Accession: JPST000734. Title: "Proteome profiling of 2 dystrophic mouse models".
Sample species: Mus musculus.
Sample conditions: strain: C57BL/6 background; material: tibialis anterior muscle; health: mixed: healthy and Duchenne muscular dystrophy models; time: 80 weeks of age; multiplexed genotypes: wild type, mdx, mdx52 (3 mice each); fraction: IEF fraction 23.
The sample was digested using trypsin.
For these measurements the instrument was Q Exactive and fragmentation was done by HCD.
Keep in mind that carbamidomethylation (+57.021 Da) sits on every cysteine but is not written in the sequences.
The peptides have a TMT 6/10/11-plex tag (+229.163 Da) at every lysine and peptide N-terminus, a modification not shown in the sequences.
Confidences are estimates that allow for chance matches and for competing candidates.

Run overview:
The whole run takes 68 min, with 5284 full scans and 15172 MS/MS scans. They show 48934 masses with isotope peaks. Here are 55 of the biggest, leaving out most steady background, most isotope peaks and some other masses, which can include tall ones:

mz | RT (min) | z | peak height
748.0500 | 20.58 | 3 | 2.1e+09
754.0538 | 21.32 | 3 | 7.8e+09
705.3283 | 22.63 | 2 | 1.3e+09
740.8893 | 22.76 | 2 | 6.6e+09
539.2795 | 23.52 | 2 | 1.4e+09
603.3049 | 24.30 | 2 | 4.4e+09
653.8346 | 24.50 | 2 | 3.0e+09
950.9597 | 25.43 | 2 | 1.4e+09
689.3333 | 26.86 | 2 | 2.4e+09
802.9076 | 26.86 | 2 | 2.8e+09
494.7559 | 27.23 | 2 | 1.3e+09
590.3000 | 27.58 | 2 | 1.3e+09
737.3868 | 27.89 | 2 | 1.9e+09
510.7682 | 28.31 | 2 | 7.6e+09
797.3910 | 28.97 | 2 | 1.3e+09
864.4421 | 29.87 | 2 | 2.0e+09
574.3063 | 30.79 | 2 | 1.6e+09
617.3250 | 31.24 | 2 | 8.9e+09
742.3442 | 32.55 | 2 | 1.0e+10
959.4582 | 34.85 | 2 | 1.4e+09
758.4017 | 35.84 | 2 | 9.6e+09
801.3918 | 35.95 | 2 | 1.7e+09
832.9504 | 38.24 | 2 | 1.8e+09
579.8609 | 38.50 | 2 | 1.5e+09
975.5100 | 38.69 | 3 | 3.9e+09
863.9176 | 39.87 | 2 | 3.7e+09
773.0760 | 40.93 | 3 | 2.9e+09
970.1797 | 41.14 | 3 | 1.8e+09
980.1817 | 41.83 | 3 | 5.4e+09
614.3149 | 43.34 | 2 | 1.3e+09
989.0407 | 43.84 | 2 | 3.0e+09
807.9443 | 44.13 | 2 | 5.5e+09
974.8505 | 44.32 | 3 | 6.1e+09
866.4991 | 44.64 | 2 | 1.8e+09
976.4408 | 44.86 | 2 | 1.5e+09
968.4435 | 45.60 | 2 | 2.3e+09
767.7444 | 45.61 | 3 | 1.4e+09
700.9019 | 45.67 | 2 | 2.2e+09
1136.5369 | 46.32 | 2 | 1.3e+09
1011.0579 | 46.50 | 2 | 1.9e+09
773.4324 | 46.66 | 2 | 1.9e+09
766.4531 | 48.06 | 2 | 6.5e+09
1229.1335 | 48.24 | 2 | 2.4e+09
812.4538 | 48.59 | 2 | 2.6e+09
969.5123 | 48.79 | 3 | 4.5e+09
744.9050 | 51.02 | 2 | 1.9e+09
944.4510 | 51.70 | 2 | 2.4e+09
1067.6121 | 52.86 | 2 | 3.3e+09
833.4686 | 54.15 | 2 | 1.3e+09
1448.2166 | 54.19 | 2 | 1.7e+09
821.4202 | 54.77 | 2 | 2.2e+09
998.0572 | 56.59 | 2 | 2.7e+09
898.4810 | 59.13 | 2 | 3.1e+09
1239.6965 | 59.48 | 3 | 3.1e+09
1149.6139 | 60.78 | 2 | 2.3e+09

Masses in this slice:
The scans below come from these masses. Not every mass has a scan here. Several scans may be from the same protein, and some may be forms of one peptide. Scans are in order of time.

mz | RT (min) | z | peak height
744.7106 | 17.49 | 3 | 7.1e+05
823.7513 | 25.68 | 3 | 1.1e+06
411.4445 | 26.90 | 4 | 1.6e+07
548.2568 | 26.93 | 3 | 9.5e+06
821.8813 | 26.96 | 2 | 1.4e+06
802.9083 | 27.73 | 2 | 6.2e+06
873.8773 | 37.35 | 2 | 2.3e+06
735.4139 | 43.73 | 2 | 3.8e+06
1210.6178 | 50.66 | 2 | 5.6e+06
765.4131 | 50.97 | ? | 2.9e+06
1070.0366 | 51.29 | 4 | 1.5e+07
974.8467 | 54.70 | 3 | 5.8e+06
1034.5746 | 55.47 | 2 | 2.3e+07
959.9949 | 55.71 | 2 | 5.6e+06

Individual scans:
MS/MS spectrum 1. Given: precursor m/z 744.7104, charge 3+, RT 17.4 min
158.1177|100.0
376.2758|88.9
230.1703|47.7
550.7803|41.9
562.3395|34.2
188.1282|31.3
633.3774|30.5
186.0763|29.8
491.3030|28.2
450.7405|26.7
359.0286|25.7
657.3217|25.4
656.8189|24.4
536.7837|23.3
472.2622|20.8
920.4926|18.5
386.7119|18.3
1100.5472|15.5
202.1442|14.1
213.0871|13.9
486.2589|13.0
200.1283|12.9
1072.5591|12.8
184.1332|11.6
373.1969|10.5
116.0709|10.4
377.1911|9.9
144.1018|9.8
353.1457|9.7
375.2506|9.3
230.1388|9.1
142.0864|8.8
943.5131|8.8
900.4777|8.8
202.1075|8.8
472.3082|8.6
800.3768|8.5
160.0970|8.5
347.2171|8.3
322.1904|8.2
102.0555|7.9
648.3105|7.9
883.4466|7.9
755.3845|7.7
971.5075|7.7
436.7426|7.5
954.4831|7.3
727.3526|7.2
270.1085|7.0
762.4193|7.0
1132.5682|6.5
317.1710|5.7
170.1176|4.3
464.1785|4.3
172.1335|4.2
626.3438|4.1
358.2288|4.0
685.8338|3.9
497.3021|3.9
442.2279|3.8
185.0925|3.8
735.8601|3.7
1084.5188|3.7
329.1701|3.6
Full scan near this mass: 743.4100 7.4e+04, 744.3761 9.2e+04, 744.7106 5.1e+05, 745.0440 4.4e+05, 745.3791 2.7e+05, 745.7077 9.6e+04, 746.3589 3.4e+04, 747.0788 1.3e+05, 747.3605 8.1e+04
Peak annotations: 102.0555 imm(E), 185.0925 internal PD-CO, 213.0871 internal PD, 230.1703 whole tag, 270.1085 internal PDG, 322.1904 b3++, 358.2288 b1, 373.1969 y5-NH3++, 376.2758 y1, 386.7119 b4++, 442.2279 b5-NH3++, 450.7405 b5++, 486.2589 b6++, 491.3030 y2, 497.3021 b2-NH3, 550.7803 b7++, 562.3395 y3, 626.3438 b3-NH3, 633.3774 y4, 648.3105 b9-NH3++, 656.8189 b9++, 657.3217 b9++ 13C, 735.8601 b11++, 755.3845 b4-NH3, 762.4193 y5, 800.3768 b12++, 883.4466 b5-NH3, 900.4777 b5, 920.4926 y7, 943.5131 a6, 954.4831 b6-NH3, 971.5075 b6, 1072.5591 a7, 1100.5472 b7, 1132.5682 y9
Rank 1: QREEQAEPDGTEAADK (favoured, 75%)

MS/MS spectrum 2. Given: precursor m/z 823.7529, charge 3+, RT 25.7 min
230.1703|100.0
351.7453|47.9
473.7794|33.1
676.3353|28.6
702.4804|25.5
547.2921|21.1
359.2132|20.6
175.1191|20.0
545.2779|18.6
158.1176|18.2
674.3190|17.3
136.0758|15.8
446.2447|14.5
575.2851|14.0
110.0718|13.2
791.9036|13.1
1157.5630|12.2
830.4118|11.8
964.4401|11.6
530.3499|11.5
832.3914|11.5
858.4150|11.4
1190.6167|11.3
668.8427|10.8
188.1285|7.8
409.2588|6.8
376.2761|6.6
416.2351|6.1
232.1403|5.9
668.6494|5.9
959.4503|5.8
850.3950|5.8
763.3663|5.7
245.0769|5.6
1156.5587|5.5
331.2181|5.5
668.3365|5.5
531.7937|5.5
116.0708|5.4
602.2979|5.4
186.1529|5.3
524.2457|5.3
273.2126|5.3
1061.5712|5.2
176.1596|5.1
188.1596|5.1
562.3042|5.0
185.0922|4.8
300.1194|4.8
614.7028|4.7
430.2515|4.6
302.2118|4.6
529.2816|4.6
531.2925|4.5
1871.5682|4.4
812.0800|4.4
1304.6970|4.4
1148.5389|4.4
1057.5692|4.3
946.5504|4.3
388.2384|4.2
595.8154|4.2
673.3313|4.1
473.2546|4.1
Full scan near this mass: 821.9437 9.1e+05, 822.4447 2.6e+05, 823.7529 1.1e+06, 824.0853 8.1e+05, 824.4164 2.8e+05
Peak annotations: 175.1191 y1, 230.1703 whole tag, 245.0769 internal ED, 302.2118 y3++, 331.2181 a1, 351.7453 y4++, 359.2132 b1, 409.2588 y5++, 446.2447 b2, 473.7794 y6++, 529.2816 b3-H2O, 531.2925 y7++, 531.7937 y7++ 13C, 547.2921 b3, 595.8154 y8++, 676.3353 b4, 702.4804 y4, 763.3663 b5, 832.3914 b6-H2O, 850.3950 b6, 946.5504 y6, 964.4401 b7, 1061.5712 y7, 1148.5389 b9-H2O, 1190.6167 y8
Rank 1: ESTESSNTTIEDEDVKAR (secure, 99%)
Protein: Calcium/calmodulin-dependent protein kinase type II subunit delta (Camk2d, Q6PHZ2)

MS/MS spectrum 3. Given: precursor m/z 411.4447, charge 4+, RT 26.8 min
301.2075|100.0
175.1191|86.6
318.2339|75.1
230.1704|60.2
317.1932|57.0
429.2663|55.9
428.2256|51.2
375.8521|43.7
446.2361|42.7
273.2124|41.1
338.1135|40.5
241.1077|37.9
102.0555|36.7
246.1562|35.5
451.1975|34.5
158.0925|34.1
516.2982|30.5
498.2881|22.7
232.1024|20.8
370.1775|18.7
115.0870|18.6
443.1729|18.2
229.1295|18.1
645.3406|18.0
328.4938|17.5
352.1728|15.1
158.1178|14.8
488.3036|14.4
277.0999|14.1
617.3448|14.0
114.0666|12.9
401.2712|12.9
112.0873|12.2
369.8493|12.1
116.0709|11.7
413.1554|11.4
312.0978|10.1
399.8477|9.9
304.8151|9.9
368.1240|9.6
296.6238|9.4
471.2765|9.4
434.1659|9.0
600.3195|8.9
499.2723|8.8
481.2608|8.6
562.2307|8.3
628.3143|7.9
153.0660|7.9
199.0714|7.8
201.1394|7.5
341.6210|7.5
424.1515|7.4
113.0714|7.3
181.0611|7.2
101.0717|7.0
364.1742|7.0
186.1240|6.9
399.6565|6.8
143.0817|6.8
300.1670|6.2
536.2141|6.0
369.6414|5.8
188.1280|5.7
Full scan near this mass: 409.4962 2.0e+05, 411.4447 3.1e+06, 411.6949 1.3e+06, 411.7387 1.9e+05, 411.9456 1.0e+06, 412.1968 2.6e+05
Peak annotations: 101.0717 imm(Q), 102.0555 imm(E), 112.0873 imm(R-NH3), 115.0870 internal AA-CO, 143.0817 internal AA, 158.0925 y1-NH3, 175.1191 y1, 229.1295 y2-NH3, 230.1704 whole tag, 246.1562 y2, 273.2124 a1, 300.1670 y3-NH3, 301.2075 b1, 317.1932 y3, 399.6565 y8++, 401.2712 a2, 428.2256 y4-H2O, 429.2663 b2, 434.1659 y9-H2O++, 443.1729 y9++, 446.2361 y4, 488.3036 a3, 498.2881 b3-H2O, 499.2723 b3-NH3, 516.2982 b3, 617.3448 a4, 628.3143 b4-NH3, 645.3406 b4
Rank 1: AQSELSGAADEAAR with a calcium ion in place of two protons (+37.947 Da); the site is not settled (probable, 90%)
Protein: ATP synthase F(1) complex subunit delta, mitochondrial (Atp5f1d, Q9D3D9)

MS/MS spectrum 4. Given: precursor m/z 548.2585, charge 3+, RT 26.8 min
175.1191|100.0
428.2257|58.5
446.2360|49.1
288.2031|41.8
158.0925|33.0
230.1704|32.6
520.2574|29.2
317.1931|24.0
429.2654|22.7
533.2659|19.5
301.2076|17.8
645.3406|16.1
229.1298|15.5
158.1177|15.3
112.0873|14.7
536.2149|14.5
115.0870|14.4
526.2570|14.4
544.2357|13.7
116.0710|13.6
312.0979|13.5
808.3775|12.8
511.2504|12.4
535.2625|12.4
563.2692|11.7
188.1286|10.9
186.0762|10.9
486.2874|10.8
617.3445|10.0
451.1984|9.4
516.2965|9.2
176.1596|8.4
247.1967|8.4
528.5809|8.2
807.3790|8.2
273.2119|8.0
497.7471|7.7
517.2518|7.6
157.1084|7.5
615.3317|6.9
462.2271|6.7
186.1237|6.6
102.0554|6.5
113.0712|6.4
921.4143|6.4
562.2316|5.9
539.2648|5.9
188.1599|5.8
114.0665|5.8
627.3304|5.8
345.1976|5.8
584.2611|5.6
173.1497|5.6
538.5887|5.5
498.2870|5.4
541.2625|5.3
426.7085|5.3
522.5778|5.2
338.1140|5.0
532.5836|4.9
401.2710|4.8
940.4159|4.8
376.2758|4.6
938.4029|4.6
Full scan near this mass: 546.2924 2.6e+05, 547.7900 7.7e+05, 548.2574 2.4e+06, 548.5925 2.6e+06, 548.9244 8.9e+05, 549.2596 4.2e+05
Same neutral mass as scan 3, at another charge and at about the same time. The peaks in common include that scan's b1, b2, b3, b4, y1, y3 and y4.
Peak annotations: 102.0554 imm(E), 112.0873 imm(R-NH3), 157.1084 y1-H2O, 158.0925 y1-NH3, 175.1191 y1, 229.1298 y2-NH3, 230.1704 whole tag, 273.2119 a1, 301.2076 b1, 317.1931 y3, 401.2710 a2, 428.2257 y4-H2O, 429.2654 b2, 446.2360 y4, 498.2870 b3-H2O, 516.2965 b3, 617.3445 a4, 627.3304 b4-H2O, 645.3406 b4
Rank 1: AQSELSGAADEAAR plus a calcium ion in place of two protons (+37.947 Da), site not determined (probable, 90%)
Protein: ATP synthase F(1) complex subunit delta, mitochondrial (Atp5f1d, Q9D3D9)

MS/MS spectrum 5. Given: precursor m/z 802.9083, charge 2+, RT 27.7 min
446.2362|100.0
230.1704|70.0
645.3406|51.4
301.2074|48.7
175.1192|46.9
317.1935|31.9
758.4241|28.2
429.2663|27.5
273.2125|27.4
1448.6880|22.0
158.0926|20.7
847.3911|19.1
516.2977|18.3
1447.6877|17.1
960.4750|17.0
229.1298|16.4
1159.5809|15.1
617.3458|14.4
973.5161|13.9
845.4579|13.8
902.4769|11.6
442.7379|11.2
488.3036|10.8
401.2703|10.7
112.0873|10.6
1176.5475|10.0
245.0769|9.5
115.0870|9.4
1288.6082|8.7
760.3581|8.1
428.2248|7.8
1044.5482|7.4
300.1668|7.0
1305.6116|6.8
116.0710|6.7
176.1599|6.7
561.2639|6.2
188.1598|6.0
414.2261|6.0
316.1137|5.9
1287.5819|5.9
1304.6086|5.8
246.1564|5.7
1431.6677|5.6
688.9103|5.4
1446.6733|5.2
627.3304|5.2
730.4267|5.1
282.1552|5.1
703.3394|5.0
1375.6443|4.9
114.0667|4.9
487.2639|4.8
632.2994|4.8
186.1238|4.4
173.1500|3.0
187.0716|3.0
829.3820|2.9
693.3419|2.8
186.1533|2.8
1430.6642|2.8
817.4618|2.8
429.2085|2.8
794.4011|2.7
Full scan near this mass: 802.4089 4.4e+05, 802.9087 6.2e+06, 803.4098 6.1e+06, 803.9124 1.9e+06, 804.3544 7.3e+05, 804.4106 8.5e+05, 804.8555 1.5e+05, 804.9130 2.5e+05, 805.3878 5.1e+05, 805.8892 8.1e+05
Against scan 3, the neutral mass is about 37.95 Da lighter. The peaks in common include that scan's b1, b2, b3, b4, y1, y2, y3 and y4.
Peak annotations: 112.0873 imm(R-NH3), 158.0926 y1-NH3, 175.1192 y1, 187.0716 internal AD, 229.1298 y2-NH3, 230.1704 whole tag, 245.0769 internal DE, 246.1564 y2, 273.2125 a1, 300.1668 y3-NH3, 301.2074 b1, 316.1137 internal ADE, 317.1935 y3, 401.2703 a2, 428.2248 y4-H2O, 429.2085 y4-NH3, 429.2663 b2, 446.2362 y4, 488.3036 a3, 516.2977 b3, 561.2639 y5, 617.3458 a4, 627.3304 b4-H2O, 632.2994 y6, 645.3406 b4, 703.3394 y7, 730.4267 a5, 758.4241 b5, 760.3581 y8, 794.4011 precursor-NH3++, 817.4618 a6, 829.3820 y9-H2O, 845.4579 b6, 847.3911 y9, 902.4769 b7, 960.4750 y10, 973.5161 b8, 1044.5482 b9, 1159.5809 b10, 1176.5475 y12, 1287.5819 y13-NH3, 1304.6086 y13, 1305.6116 y13 13C
Rank 1: AQSELSGAADEAAR (secure, 99%)
Protein: ATP synthase F(1) complex subunit delta, mitochondrial (Atp5f1d, Q9D3D9)

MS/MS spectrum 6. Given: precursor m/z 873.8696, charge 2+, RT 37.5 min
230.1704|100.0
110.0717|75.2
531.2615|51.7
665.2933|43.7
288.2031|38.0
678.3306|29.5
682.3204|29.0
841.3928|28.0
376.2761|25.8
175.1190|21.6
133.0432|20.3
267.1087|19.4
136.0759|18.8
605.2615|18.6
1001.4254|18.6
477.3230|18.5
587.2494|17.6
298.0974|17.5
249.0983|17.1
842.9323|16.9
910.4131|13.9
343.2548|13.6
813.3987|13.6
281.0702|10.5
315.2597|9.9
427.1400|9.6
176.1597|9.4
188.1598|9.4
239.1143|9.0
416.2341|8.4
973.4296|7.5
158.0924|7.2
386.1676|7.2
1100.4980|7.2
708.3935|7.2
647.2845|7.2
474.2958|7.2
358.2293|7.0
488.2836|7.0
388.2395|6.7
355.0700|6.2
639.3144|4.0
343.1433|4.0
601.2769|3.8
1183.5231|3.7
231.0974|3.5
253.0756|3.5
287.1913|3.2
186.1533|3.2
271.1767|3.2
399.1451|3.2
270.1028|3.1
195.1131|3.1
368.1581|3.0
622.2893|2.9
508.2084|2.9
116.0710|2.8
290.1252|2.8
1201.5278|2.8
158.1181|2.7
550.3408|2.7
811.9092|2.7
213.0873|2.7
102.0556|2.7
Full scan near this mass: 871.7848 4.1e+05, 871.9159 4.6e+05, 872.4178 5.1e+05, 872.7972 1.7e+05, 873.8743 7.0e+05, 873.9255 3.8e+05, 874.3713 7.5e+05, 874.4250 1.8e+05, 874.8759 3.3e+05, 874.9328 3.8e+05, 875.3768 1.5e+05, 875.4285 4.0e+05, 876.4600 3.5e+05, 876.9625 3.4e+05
Peak annotations: 102.0556 y1-H2O, 110.0717 imm(H), 133.0432 imm(C(cam)), 136.0759 imm(Y), 230.1704 whole tag, 231.0974 y2-H2O, 287.1913 b1, 368.1581 y3-H2O, 386.1676 y3, 388.2395 a2, 399.1451 internal TCH, 416.2341 b2, 427.1400 internal CHE, 531.2615 b3, 678.3306 b4, 813.3987 a5, 841.3928 b5, 973.4296 a6, 1001.4254 b6, 1100.4980 b7, 1183.5231 b8-H2O
Rank 1: GEDFYCVTCHET (secure, 99%)
Protein: Four and a half LIM domains protein 1 (Fhl1, P97447)

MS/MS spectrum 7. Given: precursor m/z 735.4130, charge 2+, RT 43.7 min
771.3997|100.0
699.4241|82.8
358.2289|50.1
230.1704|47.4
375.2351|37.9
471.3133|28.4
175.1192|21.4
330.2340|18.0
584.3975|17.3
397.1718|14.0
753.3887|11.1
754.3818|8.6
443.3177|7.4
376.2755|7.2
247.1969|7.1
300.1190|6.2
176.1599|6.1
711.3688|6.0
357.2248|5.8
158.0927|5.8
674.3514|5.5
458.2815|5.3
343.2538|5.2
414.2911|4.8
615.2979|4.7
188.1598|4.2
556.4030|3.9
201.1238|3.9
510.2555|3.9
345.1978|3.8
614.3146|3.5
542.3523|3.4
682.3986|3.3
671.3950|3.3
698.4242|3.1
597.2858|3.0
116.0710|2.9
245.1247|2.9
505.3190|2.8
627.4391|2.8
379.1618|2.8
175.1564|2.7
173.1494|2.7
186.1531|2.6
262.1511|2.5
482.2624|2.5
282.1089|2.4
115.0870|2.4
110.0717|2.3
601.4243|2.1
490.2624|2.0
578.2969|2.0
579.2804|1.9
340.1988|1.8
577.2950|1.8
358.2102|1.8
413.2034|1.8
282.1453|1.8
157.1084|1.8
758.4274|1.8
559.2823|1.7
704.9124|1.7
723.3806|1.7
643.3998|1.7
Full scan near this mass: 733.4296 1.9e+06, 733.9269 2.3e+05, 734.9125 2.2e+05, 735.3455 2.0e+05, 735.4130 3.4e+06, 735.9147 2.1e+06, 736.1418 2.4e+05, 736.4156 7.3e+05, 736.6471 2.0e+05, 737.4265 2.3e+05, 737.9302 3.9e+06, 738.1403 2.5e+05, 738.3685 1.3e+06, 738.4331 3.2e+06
Peak annotations: 157.1084 y1-H2O, 158.0927 y1-NH3, 175.1192 y1, 201.1238 internal LS, 230.1704 whole tag, 245.1247 y2-NH3, 262.1511 y2, 282.1089 internal PSD-H2O, 282.1453 internal PPS, 300.1190 internal PSD, 330.2340 a1, 357.2248 y3-H2O, 358.2102 y3-NH3, 358.2289 b1, 375.2351 y3, 397.1718 internal DPPS, 413.2034 internal PSDL, 443.3177 a2, 471.3133 b2, 490.2624 y4, 510.2555 internal PPSDL, 556.4030 a3, 559.2823 y5-H2O, 577.2950 y5, 584.3975 b3, 597.2858 internal PPSDLS, 674.3514 y6, 682.3986 b4-NH3, 699.4241 b4, 753.3887 y7-H2O, 771.3997 y7
Rank 1: QLLDPPSDLSR (secure, 99%)
Protein: Up-regulator of cell proliferation (Urgcp, Q5NCI0)

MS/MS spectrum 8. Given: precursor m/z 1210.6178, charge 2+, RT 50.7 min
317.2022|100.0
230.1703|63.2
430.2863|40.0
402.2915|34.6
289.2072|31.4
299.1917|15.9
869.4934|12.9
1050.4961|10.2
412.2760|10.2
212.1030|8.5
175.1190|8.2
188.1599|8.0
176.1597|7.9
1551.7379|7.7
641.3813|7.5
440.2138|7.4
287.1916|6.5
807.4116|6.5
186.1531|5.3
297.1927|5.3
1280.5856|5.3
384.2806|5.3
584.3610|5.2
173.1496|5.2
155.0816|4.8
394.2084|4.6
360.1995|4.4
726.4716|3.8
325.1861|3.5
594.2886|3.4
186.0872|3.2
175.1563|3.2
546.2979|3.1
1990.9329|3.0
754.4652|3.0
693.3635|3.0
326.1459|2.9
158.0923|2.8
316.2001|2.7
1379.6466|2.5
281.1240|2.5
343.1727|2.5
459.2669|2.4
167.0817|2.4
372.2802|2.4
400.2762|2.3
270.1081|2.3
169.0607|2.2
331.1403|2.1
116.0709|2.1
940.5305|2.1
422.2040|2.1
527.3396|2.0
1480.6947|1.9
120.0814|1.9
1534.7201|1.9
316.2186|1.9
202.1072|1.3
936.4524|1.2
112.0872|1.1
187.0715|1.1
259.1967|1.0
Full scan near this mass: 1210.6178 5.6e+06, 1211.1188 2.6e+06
Peak annotations: 112.0872 imm(R-NH3), 120.0814 imm(F), 155.0816 internal PG, 158.0923 y1-NH3, 175.1190 y1, 186.0872 internal GQ, 187.0715 internal DA, 212.1030 internal PGG, 230.1703 whole tag, 289.2072 a1, 317.2022 b1, 325.1861 internal LPGG, 343.1727 y3-NH3, 360.1995 y3, 402.2915 a2, 412.2760 b2-H2O, 430.2863 b2, 440.2138 internal PGGLD, 459.2669 y4, 527.3396 b3, 546.2979 y5, 584.3610 b4, 641.3813 b5, 693.3635 y6, 726.4716 a6, 754.4652 b6, 807.4116 y7, 869.4934 b7, 936.4524 y8, 940.5305 b8, 1050.4961 y10, 1280.5856 y12, 1379.6466 y13, 1480.6947 y14, 1534.7201 y15-NH3, 1551.7379 y15, 1990.9329 y20
Rank 1: SLPGGLDATVTEGGENFSVGQR (secure, 99%)
Protein: ATP-binding cassette sub-family C member 9 (Abcc9, P70170)

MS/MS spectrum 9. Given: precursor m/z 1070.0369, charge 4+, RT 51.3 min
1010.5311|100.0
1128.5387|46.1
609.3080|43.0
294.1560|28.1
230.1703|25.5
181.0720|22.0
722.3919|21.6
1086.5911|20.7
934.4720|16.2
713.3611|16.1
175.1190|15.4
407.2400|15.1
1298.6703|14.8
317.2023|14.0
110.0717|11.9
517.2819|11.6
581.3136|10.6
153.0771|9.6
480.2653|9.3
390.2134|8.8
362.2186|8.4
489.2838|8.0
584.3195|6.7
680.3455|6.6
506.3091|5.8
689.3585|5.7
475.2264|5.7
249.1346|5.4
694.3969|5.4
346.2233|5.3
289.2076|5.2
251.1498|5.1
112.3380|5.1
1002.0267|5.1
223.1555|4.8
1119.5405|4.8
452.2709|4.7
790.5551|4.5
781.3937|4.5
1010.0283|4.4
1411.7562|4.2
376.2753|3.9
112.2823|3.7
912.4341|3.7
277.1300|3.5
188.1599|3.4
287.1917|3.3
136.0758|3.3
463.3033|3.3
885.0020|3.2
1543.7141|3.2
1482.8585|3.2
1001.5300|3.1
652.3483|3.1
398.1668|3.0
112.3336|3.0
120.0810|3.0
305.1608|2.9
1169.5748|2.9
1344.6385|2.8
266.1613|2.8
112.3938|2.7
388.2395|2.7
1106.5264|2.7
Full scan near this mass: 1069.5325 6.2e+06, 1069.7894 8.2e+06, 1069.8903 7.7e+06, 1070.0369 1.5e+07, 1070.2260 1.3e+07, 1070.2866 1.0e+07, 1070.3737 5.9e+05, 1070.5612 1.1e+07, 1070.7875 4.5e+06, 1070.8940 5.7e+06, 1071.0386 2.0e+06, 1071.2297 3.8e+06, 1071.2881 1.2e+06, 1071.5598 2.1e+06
Peak annotations: no assignments
Rank 1: no reliable match

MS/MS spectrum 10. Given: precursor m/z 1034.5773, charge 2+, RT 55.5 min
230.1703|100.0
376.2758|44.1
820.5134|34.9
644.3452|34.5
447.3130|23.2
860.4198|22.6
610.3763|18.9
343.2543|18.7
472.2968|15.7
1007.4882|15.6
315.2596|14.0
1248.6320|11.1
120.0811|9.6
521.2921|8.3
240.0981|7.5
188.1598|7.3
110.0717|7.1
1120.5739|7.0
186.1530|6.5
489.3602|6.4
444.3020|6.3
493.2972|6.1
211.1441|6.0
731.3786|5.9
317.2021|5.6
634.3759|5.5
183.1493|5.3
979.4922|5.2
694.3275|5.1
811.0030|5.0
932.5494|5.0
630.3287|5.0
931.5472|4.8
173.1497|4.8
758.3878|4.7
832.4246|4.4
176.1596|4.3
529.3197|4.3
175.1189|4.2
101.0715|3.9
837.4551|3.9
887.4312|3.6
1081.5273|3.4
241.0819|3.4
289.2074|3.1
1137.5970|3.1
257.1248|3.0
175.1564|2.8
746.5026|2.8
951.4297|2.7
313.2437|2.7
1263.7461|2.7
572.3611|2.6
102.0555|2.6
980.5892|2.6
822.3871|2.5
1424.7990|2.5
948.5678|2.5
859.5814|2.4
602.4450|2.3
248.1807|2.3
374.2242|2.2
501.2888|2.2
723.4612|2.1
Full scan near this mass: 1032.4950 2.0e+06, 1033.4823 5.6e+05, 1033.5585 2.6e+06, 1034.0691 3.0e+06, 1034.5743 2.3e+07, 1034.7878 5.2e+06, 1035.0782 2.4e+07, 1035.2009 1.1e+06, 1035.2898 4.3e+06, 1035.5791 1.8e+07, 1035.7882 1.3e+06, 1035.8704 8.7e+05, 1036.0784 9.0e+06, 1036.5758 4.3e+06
Peak annotations: 101.0715 imm(Q), 102.0555 imm(E), 120.0811 imm(F), 183.1493 internal PL-CO, 211.1441 internal PL, 230.1703 whole tag, 315.2596 a1, 343.2543 b1, 376.2758 y1, 444.3020 a2, 447.3130 y2, 472.2968 b2, 529.3197 b3, 610.3763 y3, 644.3452 b4, 723.4612 y4, 731.3786 b5, 820.5134 y5, 832.4246 a6, 860.4198 b6, 931.5472 y6-NH3, 932.5494 y6-NH3 13C, 948.5678 y6, 979.4922 a7, 1007.4882 b7, 1120.5739 b8, 1248.6320 b9, 1424.7990 y10
Rank 1: LEGDSEFLQPLYAK (secure, 99%)
Protein: Delta-sarcoglycan (Sgcd, P82347)

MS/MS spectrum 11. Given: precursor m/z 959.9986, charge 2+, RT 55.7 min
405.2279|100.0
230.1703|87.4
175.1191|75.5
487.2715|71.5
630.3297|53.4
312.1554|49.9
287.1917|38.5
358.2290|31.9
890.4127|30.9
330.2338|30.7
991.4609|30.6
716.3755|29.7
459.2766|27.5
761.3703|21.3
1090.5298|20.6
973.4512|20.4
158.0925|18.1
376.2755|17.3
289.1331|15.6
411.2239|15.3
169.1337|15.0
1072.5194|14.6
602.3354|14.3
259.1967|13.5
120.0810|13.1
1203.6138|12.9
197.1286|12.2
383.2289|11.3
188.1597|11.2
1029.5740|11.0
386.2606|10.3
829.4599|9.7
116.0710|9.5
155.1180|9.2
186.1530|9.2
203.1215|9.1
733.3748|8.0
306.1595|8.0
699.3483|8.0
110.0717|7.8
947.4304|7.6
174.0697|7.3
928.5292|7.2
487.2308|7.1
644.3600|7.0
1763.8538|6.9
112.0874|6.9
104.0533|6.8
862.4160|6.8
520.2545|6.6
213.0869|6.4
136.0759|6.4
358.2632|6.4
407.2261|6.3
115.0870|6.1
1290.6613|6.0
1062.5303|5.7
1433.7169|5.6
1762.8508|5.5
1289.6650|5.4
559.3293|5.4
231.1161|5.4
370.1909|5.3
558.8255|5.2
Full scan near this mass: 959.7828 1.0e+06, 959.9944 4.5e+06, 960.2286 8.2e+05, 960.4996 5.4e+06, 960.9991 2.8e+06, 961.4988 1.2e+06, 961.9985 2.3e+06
Peak annotations: 104.0533 imm(M), 112.0874 imm(R-NH3), 158.0925 y1-NH3, 169.1337 internal PV-CO, 175.1191 y1, 197.1286 internal PV, 203.1215 internal VM-CO, 230.1703 whole tag, 231.1161 internal VM, 259.1967 a1, 287.1917 b1, 289.1331 y2-NH3, 306.1595 y2, 312.1554 internal PVD, 330.2338 a2, 358.2290 b2, 405.2279 y3, 411.2239 internal PVDV, 459.2766 a3, 487.2715 b3, 520.2545 y4, 602.3354 a4, 630.3297 b4, 699.3483 y6-NH3, 716.3755 y6, 733.3748 a5, 761.3703 b5, 829.4599 y7, 862.4160 a6, 890.4127 b6, 928.5292 y8, 973.4512 b7-H2O, 991.4609 b7, 1029.5740 y9, 1062.5303 a8, 1072.5194 b8-H2O, 1090.5298 b8, 1203.6138 b9, 1289.6650 y11, 1290.6613 y11 13C
Rank 1: GAEE[+14.0157]METVIPVDVMR (probable, 90%)
Protein: Parkinson disease protein 7 homolog (Park7, Q99LX0)

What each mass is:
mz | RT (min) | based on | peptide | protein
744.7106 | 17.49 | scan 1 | QREEQAEPDGTEAADK (uncertain) | -
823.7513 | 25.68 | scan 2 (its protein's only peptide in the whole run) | ESTESSNTTIEDEDVKAR | Camk2d (rests on one peptide)
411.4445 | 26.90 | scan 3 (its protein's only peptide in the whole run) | AQSELSGAADEAAR, carrying a calcium ion in place of two protons (+37.947 Da) at an undetermined site | Atp5f1d (rests on one peptide)
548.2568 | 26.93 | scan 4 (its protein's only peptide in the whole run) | AQSELSGAADEAAR and a calcium ion in place of two protons (+37.947 Da), position not fixed by the fragments | Atp5f1d (rests on one peptide)
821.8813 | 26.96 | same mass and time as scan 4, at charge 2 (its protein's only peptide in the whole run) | AQSELSGAADEAAR and a calcium ion in place of two protons (+37.947 Da), position not fixed by the fragments | Atp5f1d (rests on one peptide)
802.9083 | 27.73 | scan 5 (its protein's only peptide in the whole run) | AQSELSGAADEAAR | Atp5f1d (rests on one peptide)
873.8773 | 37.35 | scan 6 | GEDFYCVTCHET | Fhl1
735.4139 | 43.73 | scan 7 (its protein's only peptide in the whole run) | QLLDPPSDLSR | Urgcp (rests on one peptide)
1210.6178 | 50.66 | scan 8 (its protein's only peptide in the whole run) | SLPGGLDATVTEGGENFSVGQR | Abcc9 (rests on one peptide)
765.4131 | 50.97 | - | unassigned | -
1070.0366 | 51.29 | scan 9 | unassigned | -
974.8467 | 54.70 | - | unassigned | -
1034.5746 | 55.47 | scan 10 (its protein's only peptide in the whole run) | LEGDSEFLQPLYAK | Sgcd (rests on one peptide)
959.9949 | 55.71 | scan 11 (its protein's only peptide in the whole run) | GAEE[+14.0157]METVIPVDVMR | Park7 (rests on one peptide)